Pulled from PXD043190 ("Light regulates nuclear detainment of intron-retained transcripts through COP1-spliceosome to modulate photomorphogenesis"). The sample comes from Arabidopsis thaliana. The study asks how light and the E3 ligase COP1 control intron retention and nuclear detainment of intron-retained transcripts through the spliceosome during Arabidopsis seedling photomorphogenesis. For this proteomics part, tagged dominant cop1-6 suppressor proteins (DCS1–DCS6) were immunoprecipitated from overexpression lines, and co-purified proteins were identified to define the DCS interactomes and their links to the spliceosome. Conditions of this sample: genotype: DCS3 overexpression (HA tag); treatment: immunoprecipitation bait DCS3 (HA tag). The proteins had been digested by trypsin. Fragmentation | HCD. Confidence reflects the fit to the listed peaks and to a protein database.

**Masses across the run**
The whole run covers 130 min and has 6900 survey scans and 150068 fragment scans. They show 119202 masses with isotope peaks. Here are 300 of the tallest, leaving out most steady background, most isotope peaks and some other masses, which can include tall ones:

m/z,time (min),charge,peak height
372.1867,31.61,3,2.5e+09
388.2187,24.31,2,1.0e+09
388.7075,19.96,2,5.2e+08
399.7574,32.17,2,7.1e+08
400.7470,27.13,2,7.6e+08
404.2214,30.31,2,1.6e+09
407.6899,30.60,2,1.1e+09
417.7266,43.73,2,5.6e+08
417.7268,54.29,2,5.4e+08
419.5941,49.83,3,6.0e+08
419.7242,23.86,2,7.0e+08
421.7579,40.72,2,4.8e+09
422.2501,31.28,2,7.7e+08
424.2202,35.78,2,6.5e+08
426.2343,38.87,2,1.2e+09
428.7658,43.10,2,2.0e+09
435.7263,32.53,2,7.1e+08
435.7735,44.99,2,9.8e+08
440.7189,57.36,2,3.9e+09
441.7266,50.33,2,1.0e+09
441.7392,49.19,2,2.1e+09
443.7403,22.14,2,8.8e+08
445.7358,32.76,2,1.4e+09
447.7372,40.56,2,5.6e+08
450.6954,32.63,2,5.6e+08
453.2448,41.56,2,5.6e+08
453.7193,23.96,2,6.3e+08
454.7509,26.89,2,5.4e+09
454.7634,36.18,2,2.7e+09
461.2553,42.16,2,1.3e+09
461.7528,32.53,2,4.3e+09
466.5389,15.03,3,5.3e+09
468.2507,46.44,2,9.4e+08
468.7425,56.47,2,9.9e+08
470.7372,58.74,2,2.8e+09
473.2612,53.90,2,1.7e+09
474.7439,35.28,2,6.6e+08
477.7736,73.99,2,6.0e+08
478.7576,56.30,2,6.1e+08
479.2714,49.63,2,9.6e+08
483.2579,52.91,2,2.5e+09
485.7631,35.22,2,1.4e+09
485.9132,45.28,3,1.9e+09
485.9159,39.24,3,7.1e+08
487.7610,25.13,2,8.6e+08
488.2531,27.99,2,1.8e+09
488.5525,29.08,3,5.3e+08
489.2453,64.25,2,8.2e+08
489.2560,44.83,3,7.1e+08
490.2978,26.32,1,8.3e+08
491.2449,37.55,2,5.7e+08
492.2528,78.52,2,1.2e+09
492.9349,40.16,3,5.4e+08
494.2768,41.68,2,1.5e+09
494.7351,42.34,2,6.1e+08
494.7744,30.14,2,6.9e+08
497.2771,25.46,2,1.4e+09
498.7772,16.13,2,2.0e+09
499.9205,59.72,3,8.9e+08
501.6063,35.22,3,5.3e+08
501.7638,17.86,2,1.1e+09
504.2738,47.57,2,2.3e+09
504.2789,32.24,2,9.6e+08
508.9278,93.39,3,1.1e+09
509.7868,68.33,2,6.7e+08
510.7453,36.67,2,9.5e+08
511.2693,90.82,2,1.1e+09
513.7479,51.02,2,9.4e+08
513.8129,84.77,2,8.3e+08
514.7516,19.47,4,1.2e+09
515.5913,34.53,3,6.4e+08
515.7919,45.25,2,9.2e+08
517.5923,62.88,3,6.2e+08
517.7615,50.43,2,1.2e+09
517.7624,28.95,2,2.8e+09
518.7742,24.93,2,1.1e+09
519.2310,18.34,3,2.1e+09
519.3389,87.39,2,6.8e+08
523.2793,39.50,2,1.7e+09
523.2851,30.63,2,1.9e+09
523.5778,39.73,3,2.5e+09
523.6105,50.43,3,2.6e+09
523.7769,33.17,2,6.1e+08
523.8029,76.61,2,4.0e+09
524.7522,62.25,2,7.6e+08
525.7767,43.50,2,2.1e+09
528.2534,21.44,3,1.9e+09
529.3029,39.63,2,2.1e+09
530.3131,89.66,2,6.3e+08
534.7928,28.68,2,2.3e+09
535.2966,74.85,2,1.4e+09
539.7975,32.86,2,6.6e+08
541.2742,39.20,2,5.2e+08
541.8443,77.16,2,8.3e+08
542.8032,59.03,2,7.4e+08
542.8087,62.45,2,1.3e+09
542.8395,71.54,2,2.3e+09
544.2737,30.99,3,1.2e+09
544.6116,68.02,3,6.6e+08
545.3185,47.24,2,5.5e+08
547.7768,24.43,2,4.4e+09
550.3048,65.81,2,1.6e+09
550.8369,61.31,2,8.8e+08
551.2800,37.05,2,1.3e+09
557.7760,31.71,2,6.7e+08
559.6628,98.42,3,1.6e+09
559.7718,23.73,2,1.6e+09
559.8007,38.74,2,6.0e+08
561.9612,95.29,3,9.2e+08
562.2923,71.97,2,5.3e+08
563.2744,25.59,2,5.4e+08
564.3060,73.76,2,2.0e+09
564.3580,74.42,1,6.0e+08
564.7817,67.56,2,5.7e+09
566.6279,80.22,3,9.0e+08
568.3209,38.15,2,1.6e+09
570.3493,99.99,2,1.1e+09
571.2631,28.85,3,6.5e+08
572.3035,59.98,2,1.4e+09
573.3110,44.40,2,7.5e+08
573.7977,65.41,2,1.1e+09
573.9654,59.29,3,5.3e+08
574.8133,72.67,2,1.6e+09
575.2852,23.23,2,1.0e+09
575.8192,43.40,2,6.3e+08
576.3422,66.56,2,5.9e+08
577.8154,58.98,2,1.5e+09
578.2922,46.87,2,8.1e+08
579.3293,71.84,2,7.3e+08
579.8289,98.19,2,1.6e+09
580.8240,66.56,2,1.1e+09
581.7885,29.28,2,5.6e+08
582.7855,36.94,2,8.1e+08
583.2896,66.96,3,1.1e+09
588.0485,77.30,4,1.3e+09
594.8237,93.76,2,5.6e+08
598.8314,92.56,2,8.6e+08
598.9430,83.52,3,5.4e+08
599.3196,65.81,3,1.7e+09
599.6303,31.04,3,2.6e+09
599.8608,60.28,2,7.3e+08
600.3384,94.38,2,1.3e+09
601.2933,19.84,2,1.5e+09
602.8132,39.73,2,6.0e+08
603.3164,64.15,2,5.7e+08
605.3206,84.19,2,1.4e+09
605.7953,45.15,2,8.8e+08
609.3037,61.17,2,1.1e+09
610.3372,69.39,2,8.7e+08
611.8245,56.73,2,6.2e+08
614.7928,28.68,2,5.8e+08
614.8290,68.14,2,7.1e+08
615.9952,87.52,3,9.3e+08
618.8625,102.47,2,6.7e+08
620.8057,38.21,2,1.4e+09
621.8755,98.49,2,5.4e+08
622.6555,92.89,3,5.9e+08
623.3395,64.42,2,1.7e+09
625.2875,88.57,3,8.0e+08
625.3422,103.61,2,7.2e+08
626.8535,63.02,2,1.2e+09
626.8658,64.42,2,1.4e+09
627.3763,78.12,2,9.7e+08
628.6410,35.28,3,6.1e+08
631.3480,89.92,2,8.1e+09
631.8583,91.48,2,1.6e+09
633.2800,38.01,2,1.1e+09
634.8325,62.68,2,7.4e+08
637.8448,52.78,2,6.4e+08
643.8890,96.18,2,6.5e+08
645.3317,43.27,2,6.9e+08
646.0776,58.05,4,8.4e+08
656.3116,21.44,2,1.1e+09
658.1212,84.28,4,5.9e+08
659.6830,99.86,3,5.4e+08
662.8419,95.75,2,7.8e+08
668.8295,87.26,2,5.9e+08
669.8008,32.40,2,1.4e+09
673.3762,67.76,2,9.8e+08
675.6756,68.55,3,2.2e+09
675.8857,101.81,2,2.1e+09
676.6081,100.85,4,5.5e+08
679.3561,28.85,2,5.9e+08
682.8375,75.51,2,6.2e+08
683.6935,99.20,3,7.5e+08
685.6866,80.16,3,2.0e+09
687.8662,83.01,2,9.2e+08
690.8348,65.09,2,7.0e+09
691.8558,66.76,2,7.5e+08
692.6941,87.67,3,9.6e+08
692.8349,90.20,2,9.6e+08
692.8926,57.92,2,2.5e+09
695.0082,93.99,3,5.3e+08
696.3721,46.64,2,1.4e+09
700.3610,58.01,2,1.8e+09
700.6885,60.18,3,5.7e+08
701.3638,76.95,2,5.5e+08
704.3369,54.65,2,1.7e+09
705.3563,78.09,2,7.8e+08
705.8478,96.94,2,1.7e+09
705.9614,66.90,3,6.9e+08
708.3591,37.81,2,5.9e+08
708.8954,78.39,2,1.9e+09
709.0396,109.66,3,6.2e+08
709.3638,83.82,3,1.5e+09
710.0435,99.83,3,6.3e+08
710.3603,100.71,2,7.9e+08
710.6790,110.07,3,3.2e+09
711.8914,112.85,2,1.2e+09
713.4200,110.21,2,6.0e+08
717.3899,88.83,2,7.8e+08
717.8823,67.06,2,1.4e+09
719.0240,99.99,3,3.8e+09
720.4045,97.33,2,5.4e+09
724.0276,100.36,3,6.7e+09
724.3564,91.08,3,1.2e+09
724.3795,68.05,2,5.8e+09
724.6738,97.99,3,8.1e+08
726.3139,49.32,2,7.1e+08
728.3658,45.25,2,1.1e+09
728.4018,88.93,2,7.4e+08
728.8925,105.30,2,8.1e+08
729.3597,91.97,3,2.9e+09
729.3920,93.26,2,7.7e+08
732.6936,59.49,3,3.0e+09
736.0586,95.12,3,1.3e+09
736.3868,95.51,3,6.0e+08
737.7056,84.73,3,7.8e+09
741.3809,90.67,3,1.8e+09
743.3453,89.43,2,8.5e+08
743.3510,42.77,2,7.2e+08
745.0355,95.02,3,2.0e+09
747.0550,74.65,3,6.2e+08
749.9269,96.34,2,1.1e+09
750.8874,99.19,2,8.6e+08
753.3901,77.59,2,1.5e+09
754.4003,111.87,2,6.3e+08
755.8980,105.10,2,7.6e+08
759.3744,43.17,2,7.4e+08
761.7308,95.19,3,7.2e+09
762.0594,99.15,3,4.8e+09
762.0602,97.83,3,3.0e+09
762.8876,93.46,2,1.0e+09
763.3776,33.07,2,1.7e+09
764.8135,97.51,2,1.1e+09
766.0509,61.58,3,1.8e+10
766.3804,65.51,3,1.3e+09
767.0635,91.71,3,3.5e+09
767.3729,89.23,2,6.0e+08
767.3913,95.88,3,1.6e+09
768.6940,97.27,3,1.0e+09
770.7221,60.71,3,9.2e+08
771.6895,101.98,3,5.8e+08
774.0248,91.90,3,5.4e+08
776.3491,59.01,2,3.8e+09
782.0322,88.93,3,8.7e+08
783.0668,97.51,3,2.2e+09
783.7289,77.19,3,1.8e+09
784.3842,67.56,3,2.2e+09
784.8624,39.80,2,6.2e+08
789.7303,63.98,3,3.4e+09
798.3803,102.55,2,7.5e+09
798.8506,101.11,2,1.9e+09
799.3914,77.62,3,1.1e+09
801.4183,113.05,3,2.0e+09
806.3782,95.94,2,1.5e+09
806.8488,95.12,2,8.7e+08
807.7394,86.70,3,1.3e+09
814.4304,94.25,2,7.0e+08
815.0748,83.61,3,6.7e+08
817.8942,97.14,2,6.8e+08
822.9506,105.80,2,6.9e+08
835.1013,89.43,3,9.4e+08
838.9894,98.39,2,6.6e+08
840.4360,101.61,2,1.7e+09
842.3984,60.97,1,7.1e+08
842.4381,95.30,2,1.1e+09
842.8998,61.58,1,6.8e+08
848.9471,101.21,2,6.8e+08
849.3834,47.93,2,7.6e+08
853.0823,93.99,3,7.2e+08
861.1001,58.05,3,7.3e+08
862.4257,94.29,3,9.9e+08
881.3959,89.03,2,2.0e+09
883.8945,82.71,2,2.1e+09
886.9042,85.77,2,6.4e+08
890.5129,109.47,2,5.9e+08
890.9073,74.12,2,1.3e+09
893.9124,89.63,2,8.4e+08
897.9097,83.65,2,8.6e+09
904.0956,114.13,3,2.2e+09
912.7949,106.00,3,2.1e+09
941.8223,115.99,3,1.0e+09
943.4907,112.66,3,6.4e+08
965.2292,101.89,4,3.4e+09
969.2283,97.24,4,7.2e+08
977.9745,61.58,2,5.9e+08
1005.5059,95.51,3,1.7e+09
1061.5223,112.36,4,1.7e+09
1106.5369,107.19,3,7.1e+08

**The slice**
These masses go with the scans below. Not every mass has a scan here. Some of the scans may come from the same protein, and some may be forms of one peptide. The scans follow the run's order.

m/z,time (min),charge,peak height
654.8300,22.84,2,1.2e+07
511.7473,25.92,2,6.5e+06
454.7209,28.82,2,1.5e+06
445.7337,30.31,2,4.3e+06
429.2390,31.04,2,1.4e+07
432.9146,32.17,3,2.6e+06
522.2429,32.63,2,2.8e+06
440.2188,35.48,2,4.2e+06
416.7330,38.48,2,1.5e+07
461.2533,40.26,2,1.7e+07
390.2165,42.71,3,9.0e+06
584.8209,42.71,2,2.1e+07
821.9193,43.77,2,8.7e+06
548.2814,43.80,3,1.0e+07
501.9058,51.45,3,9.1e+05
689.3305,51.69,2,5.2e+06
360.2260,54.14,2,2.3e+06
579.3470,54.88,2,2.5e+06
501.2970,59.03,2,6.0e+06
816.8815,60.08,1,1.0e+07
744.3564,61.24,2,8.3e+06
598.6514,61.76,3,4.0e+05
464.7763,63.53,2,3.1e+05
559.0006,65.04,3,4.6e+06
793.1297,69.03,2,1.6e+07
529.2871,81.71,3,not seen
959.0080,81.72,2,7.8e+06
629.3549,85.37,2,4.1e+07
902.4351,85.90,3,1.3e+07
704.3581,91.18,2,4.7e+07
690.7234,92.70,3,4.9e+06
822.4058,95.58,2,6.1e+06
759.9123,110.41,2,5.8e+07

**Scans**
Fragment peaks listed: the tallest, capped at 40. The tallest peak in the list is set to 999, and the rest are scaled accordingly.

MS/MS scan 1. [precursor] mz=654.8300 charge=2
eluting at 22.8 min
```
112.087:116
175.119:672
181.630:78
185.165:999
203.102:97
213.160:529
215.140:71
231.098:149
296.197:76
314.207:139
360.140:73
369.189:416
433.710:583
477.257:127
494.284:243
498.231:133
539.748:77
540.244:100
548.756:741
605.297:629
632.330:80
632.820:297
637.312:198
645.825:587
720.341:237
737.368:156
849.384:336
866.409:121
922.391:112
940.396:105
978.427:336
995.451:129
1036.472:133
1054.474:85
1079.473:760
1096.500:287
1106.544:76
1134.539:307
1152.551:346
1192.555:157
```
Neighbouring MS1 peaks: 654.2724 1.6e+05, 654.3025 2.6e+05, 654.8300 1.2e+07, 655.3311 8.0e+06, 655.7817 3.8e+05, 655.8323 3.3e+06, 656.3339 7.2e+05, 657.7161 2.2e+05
Fragment assignments: 175.119 is y1 | 494.284 is y3 | 737.368 is y5 | 369.189 is y5^2 | 866.409 is y6 | 433.710 is y6^2 | 995.451 is y7 | 498.231 is y7^2 | 1096.500 is y8 | 548.756 is y8^2 | 605.297 is y9^2 | 213.160 is b2 | 314.207 is b3 | 1134.539 is b9 | 477.257 is y3-NH3 | 720.341 is y5-NH3 | 849.384 is y6-NH3 | 1079.473 is y8-NH3 | 539.748 is y8-H2O^2 | 540.244 is y8-NH3^2 | 1192.555 is y9-NH3 | 296.197 is b3-H2O | 185.165 is a2 | 1106.544 is a9 | 645.825 is parent-H2O^2 | 203.102 is TE-CO internal | 215.140 is LT internal | 231.098 is TE internal | 360.140 is TEE internal | 112.087 is immonium R-NH3
Putative peptide: VLTEENEYRR
Estimated confidence: confident

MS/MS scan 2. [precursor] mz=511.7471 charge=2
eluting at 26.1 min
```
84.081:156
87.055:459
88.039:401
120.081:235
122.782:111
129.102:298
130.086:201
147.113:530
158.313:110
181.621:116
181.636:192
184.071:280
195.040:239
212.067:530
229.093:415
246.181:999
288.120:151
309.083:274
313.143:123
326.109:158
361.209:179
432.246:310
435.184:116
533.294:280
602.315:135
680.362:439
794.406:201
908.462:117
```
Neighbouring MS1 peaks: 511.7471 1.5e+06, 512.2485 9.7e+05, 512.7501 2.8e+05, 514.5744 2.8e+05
Fragment assignments: 147.113 is y1 | 246.181 is y2 | 361.209 is y3 | 432.246 is y4 | 533.294 is y5 | 680.362 is y6 | 794.406 is y7 | 229.093 is b2 | 129.102 is y1-H2O | 130.086 is y1-NH3 | 212.067 is b2-NH3 | 326.109 is b3-NH3 | 87.055 is a1 | 288.120 is TAD internal | 84.081 is immonium K-NH3 | 88.039 is immonium D | 120.081 is immonium F
Putative peptide: NNNFTADVK
Estimated confidence: confident

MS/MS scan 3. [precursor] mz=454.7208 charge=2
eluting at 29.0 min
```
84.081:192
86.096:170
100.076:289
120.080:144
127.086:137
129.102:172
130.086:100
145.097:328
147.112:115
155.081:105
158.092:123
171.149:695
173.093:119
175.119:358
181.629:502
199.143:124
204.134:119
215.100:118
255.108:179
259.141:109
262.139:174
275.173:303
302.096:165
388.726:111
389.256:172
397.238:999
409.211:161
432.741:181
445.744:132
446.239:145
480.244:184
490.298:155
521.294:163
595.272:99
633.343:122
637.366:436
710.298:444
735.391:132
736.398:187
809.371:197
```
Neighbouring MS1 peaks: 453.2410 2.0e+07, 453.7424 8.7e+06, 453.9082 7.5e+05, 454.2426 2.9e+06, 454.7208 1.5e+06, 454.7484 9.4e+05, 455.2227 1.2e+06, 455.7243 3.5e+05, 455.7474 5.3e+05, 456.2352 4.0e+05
Fragment assignments: 147.112 is y1 | 262.139 is y2 | 409.211 is y3 | 480.244 is y4 | 595.272 is y5 | 710.298 is y6 | 809.371 is y7 | 199.143 is b2 | 129.102 is y1-H2O | 130.086 is y1-NH3 | 171.149 is a2 | 302.096 is DDA internal | 84.081 is immonium K-NH3 | 120.080 is immonium F
Putative peptide: VVDDAFDK
Estimated confidence: confident

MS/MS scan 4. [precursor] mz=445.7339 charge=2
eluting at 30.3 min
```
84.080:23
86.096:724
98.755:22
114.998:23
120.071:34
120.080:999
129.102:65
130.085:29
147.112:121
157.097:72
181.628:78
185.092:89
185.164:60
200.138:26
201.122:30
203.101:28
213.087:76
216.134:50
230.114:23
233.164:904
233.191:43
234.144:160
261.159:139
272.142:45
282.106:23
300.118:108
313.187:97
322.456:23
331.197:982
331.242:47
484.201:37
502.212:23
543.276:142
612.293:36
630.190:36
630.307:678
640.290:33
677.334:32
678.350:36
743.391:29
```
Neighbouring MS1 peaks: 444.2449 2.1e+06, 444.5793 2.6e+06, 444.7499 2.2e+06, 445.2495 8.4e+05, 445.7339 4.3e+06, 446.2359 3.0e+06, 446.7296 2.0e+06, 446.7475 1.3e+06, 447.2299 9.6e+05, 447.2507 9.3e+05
Fragment assignments: 147.112 is y1 | 234.144 is y2 | 331.197 is y3 | 543.276 is y5 | 272.142 is y5^2 | 630.307 is y6 | 743.391 is y7 | 261.159 is b2 | 129.102 is y1-H2O | 130.085 is y1-NH3 | 216.134 is y2-H2O | 313.187 is y3-H2O | 612.293 is y6-H2O | 233.164 is a2 | 157.097 is SP-CO internal | 185.092 is SP internal | 201.122 is IS internal | 213.087 is PD internal | 282.106 is SPD-H2O internal | 300.118 is SPD internal | 84.080 is immonium K-NH3 | 86.096 is immonium L/I | 120.080 is immonium F
Putative peptide: FISPDPSK
Estimated confidence: confident

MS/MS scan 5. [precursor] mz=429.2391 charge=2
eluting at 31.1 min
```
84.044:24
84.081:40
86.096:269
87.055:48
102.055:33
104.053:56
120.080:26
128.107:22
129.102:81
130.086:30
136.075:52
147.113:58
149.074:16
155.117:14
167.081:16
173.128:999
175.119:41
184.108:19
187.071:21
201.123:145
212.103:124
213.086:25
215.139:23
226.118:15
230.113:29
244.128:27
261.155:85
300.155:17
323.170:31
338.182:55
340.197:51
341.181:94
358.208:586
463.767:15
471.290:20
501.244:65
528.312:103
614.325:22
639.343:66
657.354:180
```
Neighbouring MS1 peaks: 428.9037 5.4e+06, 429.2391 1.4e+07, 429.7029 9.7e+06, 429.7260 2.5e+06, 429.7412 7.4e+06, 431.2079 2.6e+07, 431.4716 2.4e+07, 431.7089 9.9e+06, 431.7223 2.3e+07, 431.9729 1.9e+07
Fragment assignments: 147.113 is y1 | 261.155 is y2 | 358.208 is y3 | 471.290 is y4 | 528.312 is y5 | 657.354 is y6 | 201.123 is b2 | 129.102 is y1-H2O | 130.086 is y1-NH3 | 244.128 is y2-NH3 | 340.197 is y3-H2O | 341.181 is y3-NH3 | 639.343 is y6-H2O | 173.128 is a2 | 184.108 is PN-CO internal | 187.071 is EG internal | 212.103 is PN internal | 300.155 is LEG internal | 84.044 is immonium E-H2O | 84.081 is immonium K-NH3 | 86.096 is immonium L/I | 87.055 is immonium N | 102.055 is immonium E
Putative peptide: SLEGLPNK
Estimated confidence: confident

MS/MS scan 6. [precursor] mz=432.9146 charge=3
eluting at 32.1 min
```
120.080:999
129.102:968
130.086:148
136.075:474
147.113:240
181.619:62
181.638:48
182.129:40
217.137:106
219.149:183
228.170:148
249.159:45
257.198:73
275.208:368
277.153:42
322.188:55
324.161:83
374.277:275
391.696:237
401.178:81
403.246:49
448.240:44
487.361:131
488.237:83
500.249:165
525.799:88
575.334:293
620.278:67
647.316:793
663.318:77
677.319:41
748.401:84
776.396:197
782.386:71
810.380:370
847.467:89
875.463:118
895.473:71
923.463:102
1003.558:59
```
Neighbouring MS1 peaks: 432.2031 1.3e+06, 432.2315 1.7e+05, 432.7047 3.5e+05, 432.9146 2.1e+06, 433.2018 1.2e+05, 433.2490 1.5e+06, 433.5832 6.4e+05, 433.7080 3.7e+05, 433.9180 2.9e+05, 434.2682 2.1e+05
Fragment assignments: 147.113 is y1 | 275.208 is y2 | 374.277 is y3 | 487.361 is y4 | 525.799 is y8^2 | 575.334 is y9^2 | 403.246 is b3 | 647.316 is b5 | 324.161 is b5^2 | 810.380 is b6 | 923.463 is b7 | 129.102 is y1-H2O | 130.086 is y1-NH3 | 257.198 is y2-H2O | 219.149 is a2 | 782.386 is a6 | 895.473 is a7 | 228.170 is VK internal | 249.159 is YL-CO internal | 277.153 is YL internal | 401.178 is RED internal | 500.249 is VRED internal | 120.080 is immonium F | 136.075 is immonium Y
Putative peptide: FVREDYLVKK
Estimated confidence: confident

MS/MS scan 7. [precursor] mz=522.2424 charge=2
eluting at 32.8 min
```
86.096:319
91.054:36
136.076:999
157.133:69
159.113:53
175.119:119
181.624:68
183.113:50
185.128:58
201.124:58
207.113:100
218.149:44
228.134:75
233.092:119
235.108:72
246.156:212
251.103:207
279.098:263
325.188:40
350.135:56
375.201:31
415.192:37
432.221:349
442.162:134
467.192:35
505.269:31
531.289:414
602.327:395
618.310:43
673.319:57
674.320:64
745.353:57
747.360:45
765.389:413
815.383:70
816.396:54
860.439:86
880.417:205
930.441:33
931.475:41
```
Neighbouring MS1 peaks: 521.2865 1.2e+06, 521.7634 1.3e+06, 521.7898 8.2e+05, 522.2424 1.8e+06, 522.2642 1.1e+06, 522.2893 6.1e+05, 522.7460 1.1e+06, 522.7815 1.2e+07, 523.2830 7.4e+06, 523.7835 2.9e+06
Fragment assignments: 175.119 is y1 | 246.156 is y2 | 375.201 is y3 | 432.221 is y4 | 531.289 is y5 | 602.327 is y6 | 765.389 is y7 | 880.417 is y8 | 279.098 is b2 | 442.162 is b3 | 415.192 is y4-NH3 | 251.103 is a2 | 207.113 is YA-CO internal | 228.134 is AVG internal | 235.108 is YA internal | 350.135 is DYA internal | 136.076 is immonium Y
Putative peptide: YDYAVGEAR
Estimated confidence: confident

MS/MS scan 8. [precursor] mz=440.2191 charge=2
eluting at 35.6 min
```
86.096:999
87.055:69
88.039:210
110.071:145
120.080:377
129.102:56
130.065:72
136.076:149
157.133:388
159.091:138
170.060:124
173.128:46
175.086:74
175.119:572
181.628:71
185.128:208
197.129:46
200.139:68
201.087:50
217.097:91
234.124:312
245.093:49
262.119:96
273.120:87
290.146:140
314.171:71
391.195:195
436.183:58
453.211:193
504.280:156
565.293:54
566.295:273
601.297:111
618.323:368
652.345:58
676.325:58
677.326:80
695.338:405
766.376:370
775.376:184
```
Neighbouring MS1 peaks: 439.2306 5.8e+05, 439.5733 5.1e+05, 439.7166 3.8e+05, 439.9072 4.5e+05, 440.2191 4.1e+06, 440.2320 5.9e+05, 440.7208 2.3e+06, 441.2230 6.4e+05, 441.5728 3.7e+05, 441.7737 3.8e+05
Fragment assignments: 175.119 is y1 | 290.146 is y2 | 391.195 is y3 | 504.280 is y4 | 618.323 is y5 | 262.119 is b2 | 273.120 is y2-NH3 | 601.297 is y5-NH3 | 245.093 is b2-NH3 | 87.055 is a1 | 234.124 is a2 | 86.096 is immonium L/I | 88.039 is immonium D | 120.080 is immonium F
Putative peptide: NFNITDR
Estimated confidence: confident

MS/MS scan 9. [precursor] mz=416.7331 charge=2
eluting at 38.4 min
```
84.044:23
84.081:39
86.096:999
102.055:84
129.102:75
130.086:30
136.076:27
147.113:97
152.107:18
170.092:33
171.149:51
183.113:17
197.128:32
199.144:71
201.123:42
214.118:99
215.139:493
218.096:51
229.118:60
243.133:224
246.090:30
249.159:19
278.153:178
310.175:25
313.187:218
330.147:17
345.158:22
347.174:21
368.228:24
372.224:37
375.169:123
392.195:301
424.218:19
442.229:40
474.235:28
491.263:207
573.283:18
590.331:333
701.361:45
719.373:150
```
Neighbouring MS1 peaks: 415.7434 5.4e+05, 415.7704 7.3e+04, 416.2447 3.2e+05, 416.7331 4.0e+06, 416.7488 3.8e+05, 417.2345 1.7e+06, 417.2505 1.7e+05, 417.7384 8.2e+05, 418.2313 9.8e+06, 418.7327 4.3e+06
Fragment assignments: 147.113 is y1 | 278.153 is y2 | 392.195 is y3 | 491.263 is y4 | 590.331 is y5 | 719.373 is y6 | 243.133 is b2 | 129.102 is y1-H2O | 130.086 is y1-NH3 | 375.169 is y3-NH3 | 474.235 is y4-NH3 | 701.361 is y6-H2O | 215.139 is a2 | 171.149 is VV-CO internal | 199.144 is VV internal | 201.123 is EV-CO internal | 214.118 is VN internal | 218.096 is NM-CO internal | 229.118 is EV internal | 246.090 is NM internal | 313.187 is VVN internal | 345.158 is VNM internal | 442.229 is EVVN internal | 84.044 is immonium E-H2O | 84.081 is immonium K-NH3 | 86.096 is immonium L/I | 102.055 is immonium E
Putative peptide: LEVVNMK
Estimated confidence: confident

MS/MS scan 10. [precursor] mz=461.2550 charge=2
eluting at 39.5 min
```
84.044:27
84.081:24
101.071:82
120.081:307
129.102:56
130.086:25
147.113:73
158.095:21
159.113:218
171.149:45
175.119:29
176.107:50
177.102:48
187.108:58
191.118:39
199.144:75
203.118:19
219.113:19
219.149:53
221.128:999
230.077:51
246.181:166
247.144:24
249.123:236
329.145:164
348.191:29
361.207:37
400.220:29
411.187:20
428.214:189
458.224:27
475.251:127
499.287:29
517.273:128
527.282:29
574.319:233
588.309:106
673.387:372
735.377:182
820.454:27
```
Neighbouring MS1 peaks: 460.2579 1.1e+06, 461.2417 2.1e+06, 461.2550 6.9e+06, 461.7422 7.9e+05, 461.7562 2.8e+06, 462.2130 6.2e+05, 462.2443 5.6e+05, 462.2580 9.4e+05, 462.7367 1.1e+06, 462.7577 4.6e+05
Fragment assignments: 147.113 is y1 | 246.181 is y2 | 361.207 is y3 | 475.251 is y4 | 574.319 is y5 | 673.387 is y6 | 820.454 is y7 | 249.123 is b2 | 348.191 is b3 | 129.102 is y1-H2O | 130.086 is y1-NH3 | 458.224 is y4-NH3 | 221.128 is a2 | 171.149 is VV-CO internal | 199.144 is VV internal | 219.149 is FV-CO internal | 230.077 is ND internal | 247.144 is FV internal | 329.145 is VND internal | 428.214 is VVND internal | 84.081 is immonium K-NH3 | 120.081 is immonium F
Putative peptide: TFVVNDVK
Estimated confidence: confident

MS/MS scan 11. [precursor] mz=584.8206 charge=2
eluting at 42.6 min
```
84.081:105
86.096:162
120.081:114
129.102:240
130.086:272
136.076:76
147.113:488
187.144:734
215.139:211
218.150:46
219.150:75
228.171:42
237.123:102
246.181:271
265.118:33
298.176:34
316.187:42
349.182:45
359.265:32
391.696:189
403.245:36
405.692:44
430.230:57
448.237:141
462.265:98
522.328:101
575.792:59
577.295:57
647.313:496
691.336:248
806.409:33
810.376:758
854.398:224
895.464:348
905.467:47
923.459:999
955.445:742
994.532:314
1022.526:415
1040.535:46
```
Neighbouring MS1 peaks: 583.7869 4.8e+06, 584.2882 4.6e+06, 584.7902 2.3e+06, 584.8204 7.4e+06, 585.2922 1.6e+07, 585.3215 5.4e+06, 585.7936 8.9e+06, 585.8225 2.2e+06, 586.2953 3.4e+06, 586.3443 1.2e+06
Compared with scan 6, this peptide measures about 128.10 Da lighter. Recurring here: that scan's b3, b5, b6, b7 and y1. Moved by the same mass: that scan's y3 to 246.181 (y2 here), y4 to 359.265 (y3 here).
Fragment assignments: 147.113 is y1 | 246.181 is y2 | 359.265 is y3 | 522.328 is y4 | 403.245 is b3 | 647.313 is b5 | 810.376 is b6 | 405.692 is b6^2 | 923.459 is b7 | 1022.526 is b8 | 129.102 is y1-H2O | 130.086 is y1-NH3 | 228.171 is y2-H2O | 219.150 is a2 | 895.464 is a7 | 994.532 is a8 | 84.081 is immonium K-NH3 | 86.096 is immonium L/I | 120.081 is immonium F | 136.076 is immonium Y
Putative peptide: FVREDYLVK
Estimated confidence: confident
Likely interfering peptide: TITYNDLSSR, charge 2, m/z 585.29; its peaks: 215.139 is b2 | 316.187 is b3 | 349.182 is y3 | 462.265 is y4 | 577.295 is y5 | 691.336 is y6 | 854.398 is y7 | 955.445 is y8

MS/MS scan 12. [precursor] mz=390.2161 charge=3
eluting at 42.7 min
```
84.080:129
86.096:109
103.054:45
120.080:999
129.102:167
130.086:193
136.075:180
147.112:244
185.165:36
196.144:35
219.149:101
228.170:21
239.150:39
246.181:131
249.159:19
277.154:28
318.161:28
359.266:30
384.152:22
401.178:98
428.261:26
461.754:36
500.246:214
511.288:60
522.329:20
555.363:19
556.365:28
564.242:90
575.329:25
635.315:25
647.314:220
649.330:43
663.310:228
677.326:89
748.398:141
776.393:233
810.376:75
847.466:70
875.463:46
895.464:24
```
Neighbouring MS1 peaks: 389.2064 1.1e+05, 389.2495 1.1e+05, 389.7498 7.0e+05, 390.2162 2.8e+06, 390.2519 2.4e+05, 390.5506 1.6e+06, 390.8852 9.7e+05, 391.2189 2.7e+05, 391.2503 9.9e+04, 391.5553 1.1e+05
The same neutral mass as scan 11, in a different charge state and at about the same time. Shared peaks include that scan's b5, b6, y1, y2, y3 and y4.
Fragment assignments: 147.112 is y1 | 246.181 is y2 | 359.266 is y3 | 522.329 is y4 | 461.754 is y7^2 | 511.288 is y8^2 | 647.314 is b5 | 810.376 is b6 | 129.102 is y1-H2O | 130.086 is y1-NH3 | 228.170 is y2-H2O | 219.149 is a2 | 249.159 is YL-CO internal | 277.154 is YL internal | 401.178 is RED internal | 500.246 is VRED internal | 564.242 is REDY internal | 84.080 is immonium K-NH3 | 86.096 is immonium L/I | 120.080 is immonium F | 136.075 is immonium Y
Putative peptide: FVREDYLVK
Estimated confidence: confident

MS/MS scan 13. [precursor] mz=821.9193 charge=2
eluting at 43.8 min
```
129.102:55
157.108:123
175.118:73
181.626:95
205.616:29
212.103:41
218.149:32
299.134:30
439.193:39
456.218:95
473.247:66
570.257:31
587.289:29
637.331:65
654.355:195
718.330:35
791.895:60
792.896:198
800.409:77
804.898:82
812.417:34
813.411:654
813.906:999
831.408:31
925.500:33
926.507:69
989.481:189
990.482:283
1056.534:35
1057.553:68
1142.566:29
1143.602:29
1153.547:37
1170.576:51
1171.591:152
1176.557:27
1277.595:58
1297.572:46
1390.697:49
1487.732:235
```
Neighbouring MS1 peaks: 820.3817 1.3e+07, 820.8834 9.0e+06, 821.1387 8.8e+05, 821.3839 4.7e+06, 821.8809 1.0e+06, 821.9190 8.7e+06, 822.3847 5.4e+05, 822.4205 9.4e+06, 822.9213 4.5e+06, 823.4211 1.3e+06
Fragment assignments: 175.118 is y1 | 473.247 is y4 | 587.289 is y5 | 718.330 is y6 | 831.408 is y7 | 989.481 is y9 | 654.355 is b6 | 812.417 is b8 | 925.500 is b9 | 1056.534 is b10 | 1170.576 is b11 | 157.108 is y1-H2O | 456.218 is y4-NH3 | 570.257 is y5-NH3 | 637.331 is b6-NH3 | 1153.547 is b11-NH3 | 813.411 is parent-NH3^2 | 299.134 is PNS internal | 813.906 is parent-NH3^2 isotope
Putative peptide: RPITADSALMNPNSR
Estimated confidence: probable

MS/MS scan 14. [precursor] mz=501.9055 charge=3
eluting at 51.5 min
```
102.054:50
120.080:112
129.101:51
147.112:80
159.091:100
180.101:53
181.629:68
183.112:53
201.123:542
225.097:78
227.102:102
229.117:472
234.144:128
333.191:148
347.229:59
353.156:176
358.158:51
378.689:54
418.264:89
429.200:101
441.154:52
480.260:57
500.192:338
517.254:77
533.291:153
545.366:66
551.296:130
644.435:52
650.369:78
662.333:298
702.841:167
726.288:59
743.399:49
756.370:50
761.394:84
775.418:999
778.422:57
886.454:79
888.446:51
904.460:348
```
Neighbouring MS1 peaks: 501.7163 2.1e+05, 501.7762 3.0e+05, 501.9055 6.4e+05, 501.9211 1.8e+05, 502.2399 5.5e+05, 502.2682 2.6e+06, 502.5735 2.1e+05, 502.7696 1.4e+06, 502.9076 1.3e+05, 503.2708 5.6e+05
Fragment assignments: 147.112 is y1 | 333.191 is y2 | 480.260 is y3 | 551.296 is y4 | 650.369 is y5 | 778.422 is y6 | 225.097 is b2 | 353.156 is b3 | 500.192 is b4 | 726.288 is b6 | 129.101 is y1-H2O | 761.394 is y6-NH3 | 102.054 is immonium E | 120.080 is immonium F | 159.091 is immonium W
Putative peptide: SHQM[+15.9949]PEQVAFWK
Estimated confidence: confident
Likely interfering peptide: VELEDALSK, charge 2, m/z 502.27; its peaks: 229.117 is b2 | 234.144 is y2 | 347.229 is y3 | 418.264 is y4 | 533.291 is y5 | 662.333 is y6 | 775.418 is y7 | 904.460 is y8

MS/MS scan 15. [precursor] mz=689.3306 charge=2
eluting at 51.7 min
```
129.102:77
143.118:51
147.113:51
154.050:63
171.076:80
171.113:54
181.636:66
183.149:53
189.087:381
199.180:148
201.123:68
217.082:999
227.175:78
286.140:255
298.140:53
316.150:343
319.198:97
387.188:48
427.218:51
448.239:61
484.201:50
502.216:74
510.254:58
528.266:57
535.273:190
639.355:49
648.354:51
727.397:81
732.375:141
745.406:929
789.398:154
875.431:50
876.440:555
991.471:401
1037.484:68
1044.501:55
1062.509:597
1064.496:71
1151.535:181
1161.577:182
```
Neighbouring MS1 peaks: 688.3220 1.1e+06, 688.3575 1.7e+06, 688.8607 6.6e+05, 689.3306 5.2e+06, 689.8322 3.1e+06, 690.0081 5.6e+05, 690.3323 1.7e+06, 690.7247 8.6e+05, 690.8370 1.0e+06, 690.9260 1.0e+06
Fragment assignments: 147.113 is y1 | 319.198 is y3 | 448.239 is y4 | 535.273 is y5 | 648.354 is y6 | 745.406 is y7 | 876.440 is y8 | 991.471 is y9 | 1062.509 is y10 | 1161.577 is y11 | 217.082 is b2 | 316.150 is b3 | 387.188 is b4 | 502.216 is b5 | 129.102 is y1-H2O | 201.123 is y2-NH3 | 727.397 is y7-H2O | 1044.501 is y10-H2O | 298.140 is b3-H2O | 484.201 is b5-H2O | 189.087 is a2 | 143.118 is VA-CO internal | 171.113 is VA internal | 286.140 is VAD internal | 427.218 is PLSE internal | 528.266 is PLSET internal
Putative peptide: SEVADMPLSETAK
Estimated confidence: confident

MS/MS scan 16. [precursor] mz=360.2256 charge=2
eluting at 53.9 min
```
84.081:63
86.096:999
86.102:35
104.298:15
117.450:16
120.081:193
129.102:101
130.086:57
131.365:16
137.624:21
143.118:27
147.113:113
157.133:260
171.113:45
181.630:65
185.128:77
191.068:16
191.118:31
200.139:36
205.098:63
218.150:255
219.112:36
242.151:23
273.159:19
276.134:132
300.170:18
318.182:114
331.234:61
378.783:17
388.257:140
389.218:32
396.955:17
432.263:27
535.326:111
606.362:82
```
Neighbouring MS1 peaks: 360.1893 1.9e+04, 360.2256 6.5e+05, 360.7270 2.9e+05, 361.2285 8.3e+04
Fragment assignments: 147.113 is y1 | 218.150 is y2 | 331.234 is y3 | 388.257 is y4 | 535.326 is y5 | 606.362 is y6 | 185.128 is b2 | 389.218 is b4 | 129.102 is y1-H2O | 130.086 is y1-NH3 | 200.139 is y2-H2O | 157.133 is a2 | 143.118 is GL-CO internal | 171.113 is GL internal | 191.118 is AF-CO internal | 205.098 is FG internal | 219.112 is AF internal | 242.151 is GLA internal | 276.134 is AFG internal | 318.182 is FGL internal | 84.081 is immonium K-NH3 | 86.096 is immonium L/I | 120.081 is immonium F
Putative peptide: LAFGLAK
Estimated confidence: probable

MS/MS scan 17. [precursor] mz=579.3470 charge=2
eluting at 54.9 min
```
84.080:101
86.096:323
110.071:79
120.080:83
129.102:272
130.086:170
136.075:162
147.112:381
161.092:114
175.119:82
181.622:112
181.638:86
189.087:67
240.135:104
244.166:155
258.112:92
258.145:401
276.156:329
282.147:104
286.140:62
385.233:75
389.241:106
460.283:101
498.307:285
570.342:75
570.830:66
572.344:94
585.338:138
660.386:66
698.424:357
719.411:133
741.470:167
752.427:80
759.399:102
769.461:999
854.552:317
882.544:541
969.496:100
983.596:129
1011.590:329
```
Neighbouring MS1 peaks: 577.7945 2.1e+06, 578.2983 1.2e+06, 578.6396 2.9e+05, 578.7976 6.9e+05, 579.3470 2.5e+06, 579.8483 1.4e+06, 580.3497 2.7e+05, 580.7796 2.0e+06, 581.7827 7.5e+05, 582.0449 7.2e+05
Fragment assignments: 147.112 is y1 | 276.156 is y2 | 389.241 is y3 | 460.283 is y4 | 498.307 is b4 | 585.338 is b5 | 698.424 is b6 | 769.461 is b7 | 385.233 is b7^2 | 882.544 is b8 | 1011.590 is b9 | 129.102 is y1-H2O | 130.086 is y1-NH3 | 258.145 is y2-H2O | 752.427 is b7-NH3 | 741.470 is a7 | 854.552 is a8 | 983.596 is a9 | 570.342 is parent-H2O^2 | 84.080 is immonium K-NH3 | 86.096 is immonium L/I
Putative peptide: RLIDSIAIEK
Estimated confidence: confident

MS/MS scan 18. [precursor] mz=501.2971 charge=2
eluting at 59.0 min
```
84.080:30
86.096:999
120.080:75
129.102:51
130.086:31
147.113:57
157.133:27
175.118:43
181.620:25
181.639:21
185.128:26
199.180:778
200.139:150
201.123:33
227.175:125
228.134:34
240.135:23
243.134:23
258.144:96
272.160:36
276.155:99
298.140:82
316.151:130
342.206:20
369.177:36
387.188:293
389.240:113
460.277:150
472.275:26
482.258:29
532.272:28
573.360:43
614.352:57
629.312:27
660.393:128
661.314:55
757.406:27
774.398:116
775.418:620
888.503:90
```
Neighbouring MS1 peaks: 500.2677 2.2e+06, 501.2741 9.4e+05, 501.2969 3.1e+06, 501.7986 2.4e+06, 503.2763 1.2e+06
Against scan 17, this peptide measures about 156.10 Da lighter. The peaks in common include scan 17's y1, y2, y3 and y4. Shifted by that mass: scan 17's b4 to 342.206 (b3 here).
Fragment assignments: 147.113 is y1 | 276.155 is y2 | 389.240 is y3 | 460.277 is y4 | 573.360 is y5 | 660.393 is y6 | 775.418 is y7 | 888.503 is y8 | 227.175 is b2 | 342.206 is b3 | 129.102 is y1-H2O | 130.086 is y1-NH3 | 258.144 is y2-H2O | 757.406 is y7-H2O | 199.180 is a2 | 157.133 is IA-CO internal | 185.128 is IA internal | 201.123 is SI internal | 243.134 is IE internal | 272.160 is SIA internal | 298.140 is IDS-H2O internal | 316.151 is IDS internal | 387.188 is DSIA internal | 84.080 is immonium K-NH3 | 86.096 is immonium L/I
Putative peptide: LIDSIAIEK
Estimated confidence: confident

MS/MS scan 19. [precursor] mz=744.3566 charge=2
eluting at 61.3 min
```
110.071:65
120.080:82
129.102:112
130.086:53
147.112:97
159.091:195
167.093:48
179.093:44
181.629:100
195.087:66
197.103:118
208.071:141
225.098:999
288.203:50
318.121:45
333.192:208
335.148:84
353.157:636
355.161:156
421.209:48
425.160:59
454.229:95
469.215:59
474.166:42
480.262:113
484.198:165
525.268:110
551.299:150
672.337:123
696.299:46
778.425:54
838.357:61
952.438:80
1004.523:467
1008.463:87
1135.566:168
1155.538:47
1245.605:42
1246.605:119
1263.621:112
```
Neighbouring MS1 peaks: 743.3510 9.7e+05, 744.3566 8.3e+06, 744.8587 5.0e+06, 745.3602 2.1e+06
Relative to scan 14, the neutral mass is about 16.00 Da lighter. The peaks in common include scan 14's b2, b3, y1, y2, y3, y4 and y6. Shifted by that mass: that scan's b4 to 484.198.
Fragment assignments: 147.112 is y1 | 333.192 is y2 | 480.262 is y3 | 551.299 is y4 | 778.425 is y6 | 1004.523 is y8 | 1135.566 is y9 | 1263.621 is y10 | 225.098 is b2 | 353.157 is b3 | 484.198 is b4 | 838.357 is b7 | 469.215 is b8^2 | 1008.463 is b9 | 1155.538 is b10 | 129.102 is y1-H2O | 130.086 is y1-NH3 | 1245.605 is y10-H2O | 1246.605 is y10-NH3 | 335.148 is b3-H2O | 197.103 is a2 | 355.161 is PEQ internal | 454.229 is PEQV internal | 525.268 is PEQVA internal | 672.337 is PEQVAF internal | 110.071 is immonium H | 120.080 is immonium F | 159.091 is immonium W
Putative peptide: SHQMPEQVAFWK
Estimated confidence: confident

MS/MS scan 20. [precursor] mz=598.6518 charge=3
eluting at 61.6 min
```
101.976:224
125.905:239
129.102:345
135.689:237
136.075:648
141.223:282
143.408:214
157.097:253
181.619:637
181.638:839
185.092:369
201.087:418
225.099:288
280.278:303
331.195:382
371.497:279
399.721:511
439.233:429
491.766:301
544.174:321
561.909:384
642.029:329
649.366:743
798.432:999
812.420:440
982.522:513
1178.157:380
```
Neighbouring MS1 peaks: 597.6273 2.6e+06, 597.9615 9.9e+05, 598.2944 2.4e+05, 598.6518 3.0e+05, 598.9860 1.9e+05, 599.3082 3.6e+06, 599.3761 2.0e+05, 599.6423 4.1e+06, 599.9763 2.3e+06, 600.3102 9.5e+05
Fragment assignments: 331.195 is y3 | 798.432 is y7 | 399.721 is y7^2 | 982.522 is y9 | 491.766 is y9^2 | 225.099 is b2 | 439.233 is b4 | 649.366 is b6 | 812.420 is b7 | 129.102 is y1-H2O | 157.097 is y3-H2O^2 | 185.092 is PS internal | 136.075 is immonium Y
Putative peptide: SHLTPIYPSPLEQPSK
Estimated confidence: probable

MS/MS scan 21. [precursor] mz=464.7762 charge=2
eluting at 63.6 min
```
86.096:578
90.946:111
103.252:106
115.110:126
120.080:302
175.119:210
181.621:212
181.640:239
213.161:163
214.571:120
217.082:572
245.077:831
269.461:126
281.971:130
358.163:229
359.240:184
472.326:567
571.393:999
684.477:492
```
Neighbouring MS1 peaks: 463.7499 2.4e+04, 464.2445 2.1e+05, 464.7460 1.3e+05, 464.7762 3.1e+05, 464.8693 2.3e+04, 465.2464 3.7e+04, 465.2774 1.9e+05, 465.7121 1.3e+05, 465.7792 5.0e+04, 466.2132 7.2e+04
Fragment assignments: 175.119 is y1 | 359.240 is y3 | 472.326 is y4 | 571.393 is y5 | 684.477 is y6 | 245.077 is b2 | 358.163 is b3 | 217.082 is a2 | 213.161 is IV internal | 86.096 is immonium L/I
Putative peptide: DEIVLIAR
Estimated confidence: confident

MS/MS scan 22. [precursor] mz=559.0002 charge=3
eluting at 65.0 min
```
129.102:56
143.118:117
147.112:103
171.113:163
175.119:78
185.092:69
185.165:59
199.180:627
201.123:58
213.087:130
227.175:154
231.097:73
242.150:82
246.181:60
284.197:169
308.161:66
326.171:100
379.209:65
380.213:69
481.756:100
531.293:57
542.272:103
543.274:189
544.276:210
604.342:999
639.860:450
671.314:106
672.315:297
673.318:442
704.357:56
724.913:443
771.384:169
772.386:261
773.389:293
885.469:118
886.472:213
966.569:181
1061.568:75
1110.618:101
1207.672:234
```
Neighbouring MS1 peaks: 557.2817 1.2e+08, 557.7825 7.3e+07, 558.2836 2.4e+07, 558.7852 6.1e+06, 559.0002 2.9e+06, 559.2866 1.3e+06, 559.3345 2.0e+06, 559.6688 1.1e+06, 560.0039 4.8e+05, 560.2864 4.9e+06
Fragment assignments: 147.112 is y1 | 246.181 is y2 | 966.569 is y8 | 1110.618 is y10 | 1207.672 is y11 | 604.342 is y11^2 | 639.860 is y12^2 | 724.913 is y14^2 | 227.175 is b2 | 284.197 is b3 | 129.102 is y1-H2O | 199.180 is a2 | 143.118 is IG-CO internal | 171.113 is IG internal | 185.092 is SP internal | 242.150 is QL internal
Putative peptide: LIGIAPGSPERPQLVK
Estimated confidence: confident

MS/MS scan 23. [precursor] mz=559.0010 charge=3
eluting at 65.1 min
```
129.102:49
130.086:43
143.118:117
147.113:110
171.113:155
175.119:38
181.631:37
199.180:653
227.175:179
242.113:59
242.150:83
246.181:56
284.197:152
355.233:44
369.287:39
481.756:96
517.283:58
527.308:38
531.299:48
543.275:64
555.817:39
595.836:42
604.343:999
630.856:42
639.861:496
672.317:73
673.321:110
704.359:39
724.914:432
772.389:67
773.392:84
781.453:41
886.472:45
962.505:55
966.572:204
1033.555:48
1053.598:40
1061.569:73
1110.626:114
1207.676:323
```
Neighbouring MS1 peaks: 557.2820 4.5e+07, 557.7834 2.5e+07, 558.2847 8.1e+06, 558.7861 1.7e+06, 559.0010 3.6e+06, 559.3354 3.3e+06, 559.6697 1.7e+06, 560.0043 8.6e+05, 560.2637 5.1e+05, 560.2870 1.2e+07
The same precursor as scan 22 and at about the same time. Shared peaks include that scan's y1, y2, y8, y10, y11, y11^2, y12^2 and y14^2.
Fragment assignments: 147.113 is y1 | 246.181 is y2 | 966.572 is y8 | 1053.598 is y9 | 527.308 is y9^2 | 1110.626 is y10 | 555.817 is y10^2 | 1207.676 is y11 | 604.343 is y11^2 | 639.861 is y12^2 | 724.914 is y14^2 | 781.453 is y15^2 | 227.175 is b2 | 284.197 is b3 | 129.102 is y1-H2O | 130.086 is y1-NH3 | 630.856 is y12-H2O^2 | 199.180 is a2 | 143.118 is IG-CO internal | 171.113 is IG internal | 242.113 is PGS internal | 242.150 is QL internal | 355.233 is IGIA internal
Putative peptide: LIGIAPGSPERPQLVK
Estimated confidence: confident

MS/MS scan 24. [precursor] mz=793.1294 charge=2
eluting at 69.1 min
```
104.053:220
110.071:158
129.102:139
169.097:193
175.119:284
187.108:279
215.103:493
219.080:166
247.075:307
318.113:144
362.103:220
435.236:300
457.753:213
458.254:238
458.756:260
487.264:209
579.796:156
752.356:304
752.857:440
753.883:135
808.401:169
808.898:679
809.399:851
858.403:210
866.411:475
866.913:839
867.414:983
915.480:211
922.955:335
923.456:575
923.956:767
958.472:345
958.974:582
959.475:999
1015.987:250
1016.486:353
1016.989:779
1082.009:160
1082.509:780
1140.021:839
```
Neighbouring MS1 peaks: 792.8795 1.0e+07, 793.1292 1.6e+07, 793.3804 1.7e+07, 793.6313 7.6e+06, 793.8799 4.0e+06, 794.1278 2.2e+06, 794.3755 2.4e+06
Fragment assignments: no assignments
Putative peptide: not identified

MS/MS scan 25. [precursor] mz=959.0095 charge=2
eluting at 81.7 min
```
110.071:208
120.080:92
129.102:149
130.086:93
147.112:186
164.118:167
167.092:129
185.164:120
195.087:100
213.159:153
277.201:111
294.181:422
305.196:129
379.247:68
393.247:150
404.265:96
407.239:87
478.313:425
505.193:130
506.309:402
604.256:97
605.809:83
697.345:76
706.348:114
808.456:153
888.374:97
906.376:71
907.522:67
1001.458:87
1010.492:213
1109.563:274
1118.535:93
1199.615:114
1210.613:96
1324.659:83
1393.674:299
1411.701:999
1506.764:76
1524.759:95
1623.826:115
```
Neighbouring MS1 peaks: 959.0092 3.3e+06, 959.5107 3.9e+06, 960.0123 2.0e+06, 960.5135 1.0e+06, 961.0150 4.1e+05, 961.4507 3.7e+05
Fragment assignments: 147.112 is y1 | 294.181 is y2 | 393.247 is y3 | 808.456 is y8 | 907.522 is y9 | 1199.615 is y11 | 213.159 is b2 | 506.309 is b5 | 1010.492 is b9 | 1109.563 is b10 | 1210.613 is b11 | 605.809 is b11^2 | 1324.659 is b13 | 1411.701 is b14 | 706.348 is b14^2 | 1524.759 is b15 | 1623.826 is b16 | 129.102 is y1-H2O | 130.086 is y1-NH3 | 1393.674 is b14-H2O | 697.345 is b14-H2O^2 | 1506.764 is b15-H2O | 185.164 is a2 | 478.313 is a5 | 167.092 is GH-CO internal | 195.087 is GH internal | 407.239 is LVGH internal | 505.193 is PDYE internal | 604.256 is PDYEV internal | 110.071 is immonium H | 120.080 is immonium F
Putative peptide: VLVGHPDYEVTGGSIVFK
Estimated confidence: confident

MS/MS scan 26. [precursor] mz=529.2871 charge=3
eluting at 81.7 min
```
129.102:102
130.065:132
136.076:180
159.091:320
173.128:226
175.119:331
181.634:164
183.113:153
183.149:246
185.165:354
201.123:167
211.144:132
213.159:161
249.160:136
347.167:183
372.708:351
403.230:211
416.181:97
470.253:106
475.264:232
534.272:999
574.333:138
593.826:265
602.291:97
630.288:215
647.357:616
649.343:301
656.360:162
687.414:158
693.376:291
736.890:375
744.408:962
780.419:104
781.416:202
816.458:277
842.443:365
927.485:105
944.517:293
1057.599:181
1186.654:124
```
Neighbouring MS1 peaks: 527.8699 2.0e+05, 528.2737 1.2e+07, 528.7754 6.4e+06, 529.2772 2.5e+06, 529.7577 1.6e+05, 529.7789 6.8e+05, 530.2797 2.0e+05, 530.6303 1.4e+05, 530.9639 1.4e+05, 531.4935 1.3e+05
Fragment assignments: 175.119 is y1 | 347.167 is y3 | 475.264 is y4 | 574.333 is y5 | 687.414 is y6 | 816.458 is y7 | 944.517 is y8 | 1057.599 is y9 | 1186.654 is y10 | 593.826 is y10^2 | 693.376 is y12^2 | 736.890 is y13^2 | 201.123 is b2 | 927.485 is y8-NH3 | 649.343 is y11-NH3^2 | 183.113 is b2-H2O | 173.128 is a2 | 416.181 is SAQE internal
Putative peptide: LSAQELQELVKGDR
Estimated confidence: confident

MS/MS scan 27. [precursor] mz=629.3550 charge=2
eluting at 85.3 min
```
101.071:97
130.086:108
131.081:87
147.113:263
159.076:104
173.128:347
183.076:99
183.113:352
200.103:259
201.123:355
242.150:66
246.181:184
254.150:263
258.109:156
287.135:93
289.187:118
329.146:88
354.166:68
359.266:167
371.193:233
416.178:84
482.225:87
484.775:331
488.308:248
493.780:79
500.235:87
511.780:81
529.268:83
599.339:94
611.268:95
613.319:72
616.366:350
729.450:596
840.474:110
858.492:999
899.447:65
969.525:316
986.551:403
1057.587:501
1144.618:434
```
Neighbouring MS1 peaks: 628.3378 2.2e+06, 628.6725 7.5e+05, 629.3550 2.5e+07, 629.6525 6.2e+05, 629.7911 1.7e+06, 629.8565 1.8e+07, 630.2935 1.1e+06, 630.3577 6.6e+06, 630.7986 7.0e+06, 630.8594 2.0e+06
Compared with scan 26, the neutral mass is about 328.14 Da lighter. Recurring here: scan 26's b2. Shifted by that mass: that scan's y6 to 359.266 (y3 here), y7 to 488.308 (y4 here), y8 to 616.366 (y5 here), y9 to 729.450 (y6 here), y10 to 858.492 (y7 here).
Fragment assignments: 147.113 is y1 | 246.181 is y2 | 359.266 is y3 | 488.308 is y4 | 616.366 is y5 | 729.450 is y6 | 858.492 is y7 | 986.551 is y8 | 493.780 is y8^2 | 1057.587 is y9 | 1144.618 is y10 | 201.123 is b2 | 899.447 is b8 | 130.086 is y1-NH3 | 599.339 is y5-NH3 | 840.474 is y7-H2O | 969.525 is y8-NH3 | 484.775 is y8-H2O^2 | 183.113 is b2-H2O | 254.150 is b3-H2O | 173.128 is a2 | 131.081 is SA-CO internal | 159.076 is SA internal | 200.103 is AQ internal | 242.150 is LQ internal | 258.109 is QE internal | 287.135 is SAQ internal | 329.146 is AQE internal | 371.193 is QEL internal | 416.178 is SAQE internal | 500.235 is ELQE internal | 101.071 is immonium Q
Putative peptide: LSAQELQELVK
Estimated confidence: confident

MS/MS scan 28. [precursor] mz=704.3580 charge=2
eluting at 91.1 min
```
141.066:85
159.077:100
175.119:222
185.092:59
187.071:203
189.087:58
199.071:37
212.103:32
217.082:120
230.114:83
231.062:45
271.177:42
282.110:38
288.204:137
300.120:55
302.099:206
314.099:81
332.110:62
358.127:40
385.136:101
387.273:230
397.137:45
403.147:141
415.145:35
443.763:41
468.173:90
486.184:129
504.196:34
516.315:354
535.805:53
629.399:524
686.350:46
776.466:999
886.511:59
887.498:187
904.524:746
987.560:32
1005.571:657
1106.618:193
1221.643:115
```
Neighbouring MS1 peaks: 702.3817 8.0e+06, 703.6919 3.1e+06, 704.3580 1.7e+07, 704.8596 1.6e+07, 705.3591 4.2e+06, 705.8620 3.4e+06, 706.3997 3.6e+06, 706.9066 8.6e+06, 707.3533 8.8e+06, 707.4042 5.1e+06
Fragment assignments: 175.119 is y1 | 288.204 is y2 | 387.273 is y3 | 516.315 is y4 | 629.399 is y5 | 776.466 is y6 | 904.524 is y7 | 1005.571 is y8 | 1106.618 is y9 | 1221.643 is y10 | 187.071 is b2 | 302.099 is b3 | 403.147 is b4 | 504.196 is b5 | 271.177 is y2-NH3 | 886.511 is y7-H2O | 887.498 is y7-NH3 | 443.763 is y7-H2O^2 | 987.560 is y8-H2O | 385.136 is b4-H2O | 486.184 is b5-H2O | 159.077 is a2 | 189.087 is DT-CO internal | 199.071 is DT-H2O internal | 212.103 is TQ-H2O internal | 217.082 is DT internal | 230.114 is TQ internal | 231.062 is DD internal | 314.099 is DDT-H2O internal | 332.110 is DDT internal
Putative peptide: ADDTTQFLEVIR
Estimated confidence: confident

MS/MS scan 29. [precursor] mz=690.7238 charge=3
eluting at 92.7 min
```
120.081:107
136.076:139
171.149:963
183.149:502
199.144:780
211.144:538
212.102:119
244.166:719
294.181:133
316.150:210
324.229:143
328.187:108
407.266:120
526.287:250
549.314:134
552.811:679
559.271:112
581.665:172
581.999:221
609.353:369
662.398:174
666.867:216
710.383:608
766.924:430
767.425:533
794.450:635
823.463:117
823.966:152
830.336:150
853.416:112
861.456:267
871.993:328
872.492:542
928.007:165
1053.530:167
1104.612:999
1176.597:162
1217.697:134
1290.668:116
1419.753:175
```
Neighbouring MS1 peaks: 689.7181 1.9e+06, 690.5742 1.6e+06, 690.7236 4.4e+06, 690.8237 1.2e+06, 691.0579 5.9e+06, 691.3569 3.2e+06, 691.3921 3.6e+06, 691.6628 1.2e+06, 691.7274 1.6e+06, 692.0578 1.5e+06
Fragment assignments: 244.166 is y2 | 794.450 is y7 | 1104.612 is y10 | 552.811 is y10^2 | 1217.697 is y11 | 609.353 is y11^2 | 666.867 is y12^2 | 1419.753 is y13 | 710.383 is y13^2 | 766.924 is y14^2 | 823.463 is y15^2 | 871.993 is y16^2 | 581.665 is y16^3 | 199.144 is b2 | 328.187 is b3 | 928.007 is y17-NH3^2 | 171.149 is a2 | 183.149 is PL-CO internal | 211.144 is PL internal | 212.102 is PN internal | 316.150 is LSD internal | 324.229 is PLL internal | 526.287 is PLLSD internal | 581.999 is y16^3 isotope | 767.425 is y14^2 isotope | 823.966 is y15^2 isotope | 872.492 is y16^2 isotope
Putative peptide: VVEPLLSDLPNVPRPAEPK
Estimated confidence: confident

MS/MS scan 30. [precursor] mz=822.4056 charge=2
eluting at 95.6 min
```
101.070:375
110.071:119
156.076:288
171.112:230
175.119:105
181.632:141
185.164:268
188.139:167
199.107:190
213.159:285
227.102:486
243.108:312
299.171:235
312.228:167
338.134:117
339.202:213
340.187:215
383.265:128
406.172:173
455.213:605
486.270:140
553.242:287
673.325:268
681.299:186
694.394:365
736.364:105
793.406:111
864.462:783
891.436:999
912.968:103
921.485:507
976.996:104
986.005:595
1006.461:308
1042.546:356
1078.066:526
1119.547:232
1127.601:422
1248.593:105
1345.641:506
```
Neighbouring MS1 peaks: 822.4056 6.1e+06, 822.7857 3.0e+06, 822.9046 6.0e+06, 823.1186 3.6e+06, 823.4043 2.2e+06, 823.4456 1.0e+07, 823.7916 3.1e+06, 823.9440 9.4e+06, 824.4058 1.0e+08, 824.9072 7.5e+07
Fragment assignments: 156.076 is y1 | 243.108 is y2 | 406.172 is y3 | 553.242 is y4 | 681.299 is y5 | 891.436 is y7 | 1006.461 is y8 | 1119.547 is y9 | 1248.593 is y10 | 1345.641 is y11 | 673.325 is y11^2 | 171.112 is b2 | 299.171 is b3 | 339.202 is PIQ internal | 340.187 is PEL internal | 455.213 is PELD internal | 486.270 is PIQF internal | 736.364 is PIQFYS internal | 101.070 is immonium Q | 110.071 is immonium H
Putative peptide: LGQPELDPIQFYSH
Estimated confidence: confident

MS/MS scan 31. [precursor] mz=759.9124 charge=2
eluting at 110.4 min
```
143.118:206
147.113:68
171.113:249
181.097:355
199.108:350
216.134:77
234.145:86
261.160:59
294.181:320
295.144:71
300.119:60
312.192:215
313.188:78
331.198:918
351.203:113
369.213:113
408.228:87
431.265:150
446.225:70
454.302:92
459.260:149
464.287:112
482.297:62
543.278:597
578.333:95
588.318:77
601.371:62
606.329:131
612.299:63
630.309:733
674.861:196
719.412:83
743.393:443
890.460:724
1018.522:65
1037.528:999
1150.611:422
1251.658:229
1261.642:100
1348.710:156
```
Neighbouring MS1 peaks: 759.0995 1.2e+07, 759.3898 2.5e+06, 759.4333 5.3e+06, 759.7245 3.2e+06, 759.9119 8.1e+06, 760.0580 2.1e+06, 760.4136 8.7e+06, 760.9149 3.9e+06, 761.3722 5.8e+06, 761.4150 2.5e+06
Compared with scan 4, this peptide measures about 628.36 Da heavier. Shared peaks include scan 4's y1, y2, y3, y5, y6 and y7.
Fragment assignments: 147.113 is y1 | 234.145 is y2 | 331.198 is y3 | 446.225 is y4 | 543.278 is y5 | 630.309 is y6 | 743.393 is y7 | 890.460 is y8 | 1037.528 is y9 | 1150.611 is y10 | 1251.658 is y11 | 1348.710 is y12 | 674.861 is y12^2 | 171.113 is b2 | 369.213 is b4 | 482.297 is b5 | 216.134 is y2-H2O | 313.188 is y3-H2O | 612.299 is y6-H2O | 351.203 is b4-H2O | 464.287 is b5-H2O | 143.118 is a2 | 454.302 is a5 | 181.097 is PT-H2O internal | 199.108 is PT internal | 261.160 is LF internal | 294.181 is LPT-H2O internal | 295.144 is FF internal | 300.119 is SPD internal | 312.192 is LPT internal | 408.228 is LFF internal | 459.260 is PTLF internal | 606.329 is PTLFF internal | 719.412 is PTLFFI internal
Putative peptide: GLPTLFFISPDPSK
Estimated confidence: confident

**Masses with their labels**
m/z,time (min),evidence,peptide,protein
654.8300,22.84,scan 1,VLTEENEYRR,CHC1
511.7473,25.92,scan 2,NNNFTADVK,VDAC3
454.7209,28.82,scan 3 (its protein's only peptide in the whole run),VVDDAFDK,hypothetical protein (A0A7G2E5H3) (rests on one peptide)
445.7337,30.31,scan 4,FISPDPSK,CITRX
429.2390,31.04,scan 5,SLEGLPNK,Coenzyme Q-binding protein COQ10 START domain-containing protein (A0A5S9XPB8)
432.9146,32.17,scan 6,FVREDYLVKK,CITRX
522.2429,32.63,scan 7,YDYAVGEAR,GBPL3
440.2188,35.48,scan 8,NFNITDR,CCB1
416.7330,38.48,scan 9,LEVVNMK,ABCI6
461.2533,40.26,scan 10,TFVVNDVK,CCB1
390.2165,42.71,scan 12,FVREDYLVK,CITRX
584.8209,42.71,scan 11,FVREDYLVK,CITRX
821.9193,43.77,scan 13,RPITADSALMNPNSR,CHC1
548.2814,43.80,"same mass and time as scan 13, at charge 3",RPITADSALMNPNSR,CHC1
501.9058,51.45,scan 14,SHQM[+15.9949]PEQVAFWK,CHC1
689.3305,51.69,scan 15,SEVADMPLSETAK,SEC16B
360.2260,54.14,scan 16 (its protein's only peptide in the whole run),LAFGLAK,RH9 (rests on one peptide)
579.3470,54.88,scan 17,RLIDSIAIEK,GBPL3
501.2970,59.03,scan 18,LIDSIAIEK,GBPL3
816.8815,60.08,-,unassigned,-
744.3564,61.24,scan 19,SHQMPEQVAFWK,CHC1
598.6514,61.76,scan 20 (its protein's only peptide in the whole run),SHLTPIYPSPLEQPSK,MEB1 (rests on one peptide)
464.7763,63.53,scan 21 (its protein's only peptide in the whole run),DEIVLIAR,At5g14430 (rests on one peptide)
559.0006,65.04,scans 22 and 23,LIGIAPGSPERPQLVK,CHC1
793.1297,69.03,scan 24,unassigned,-
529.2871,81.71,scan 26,LSAQELQELVKGDR,CITRX
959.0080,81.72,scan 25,VLVGHPDYEVTGGSIVFK,ABCI6
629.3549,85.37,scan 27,LSAQELQELVK,CITRX
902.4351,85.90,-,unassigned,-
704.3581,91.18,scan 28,ADDTTQFLEVIR,CHC1
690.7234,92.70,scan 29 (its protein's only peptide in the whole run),VVEPLLSDLPNVPRPAEPK,MPPalpha2 (rests on one peptide)
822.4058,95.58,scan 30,LGQPELDPIQFYSH,ABCI6
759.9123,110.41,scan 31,GLPTLFFISPDPSK,CITRX

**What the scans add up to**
- Scans 1, 13, 14, 19, 22, 23 and 28: 5 peptides of Clathrin heavy chain 1 (CHC1, Q0WNJ6). These scans cover residues 64-78, 107-118, 173-188, 973-982 and 1145-1156 of its 1705 residues.
- Scans 4, 6, 11, 12, 26, 27 and 31: 6 peptides of Thioredoxin-like protein CITRX, chloroplastic (CITRX, Q9M7X9). These scans cover residues 70-93 and 148-161 of its 183 residues.
- Scans 7, 17 and 18: 3 peptides of Guanylate-binding family protein (GBPL3, F4KG14). These scans cover residues 503-512 and 653-661 of its 1082 residues.
- Scans 8 and 10: 2 peptides of Protein COFACTOR ASSEMBLY OF COMPLEX C SUBUNIT B CCB1, chloroplastic (CCB1, Q9LSE4). These scans cover residues 117-124 and 142-148 of its 267 residues.
- Scans 9, 25 and 30: 3 peptides of ABC transporter I family member 6, chloroplastic (ABCI6, Q9CAF5). These scans cover residues 138-155, 202-215 and 220-226 of its 338 residues.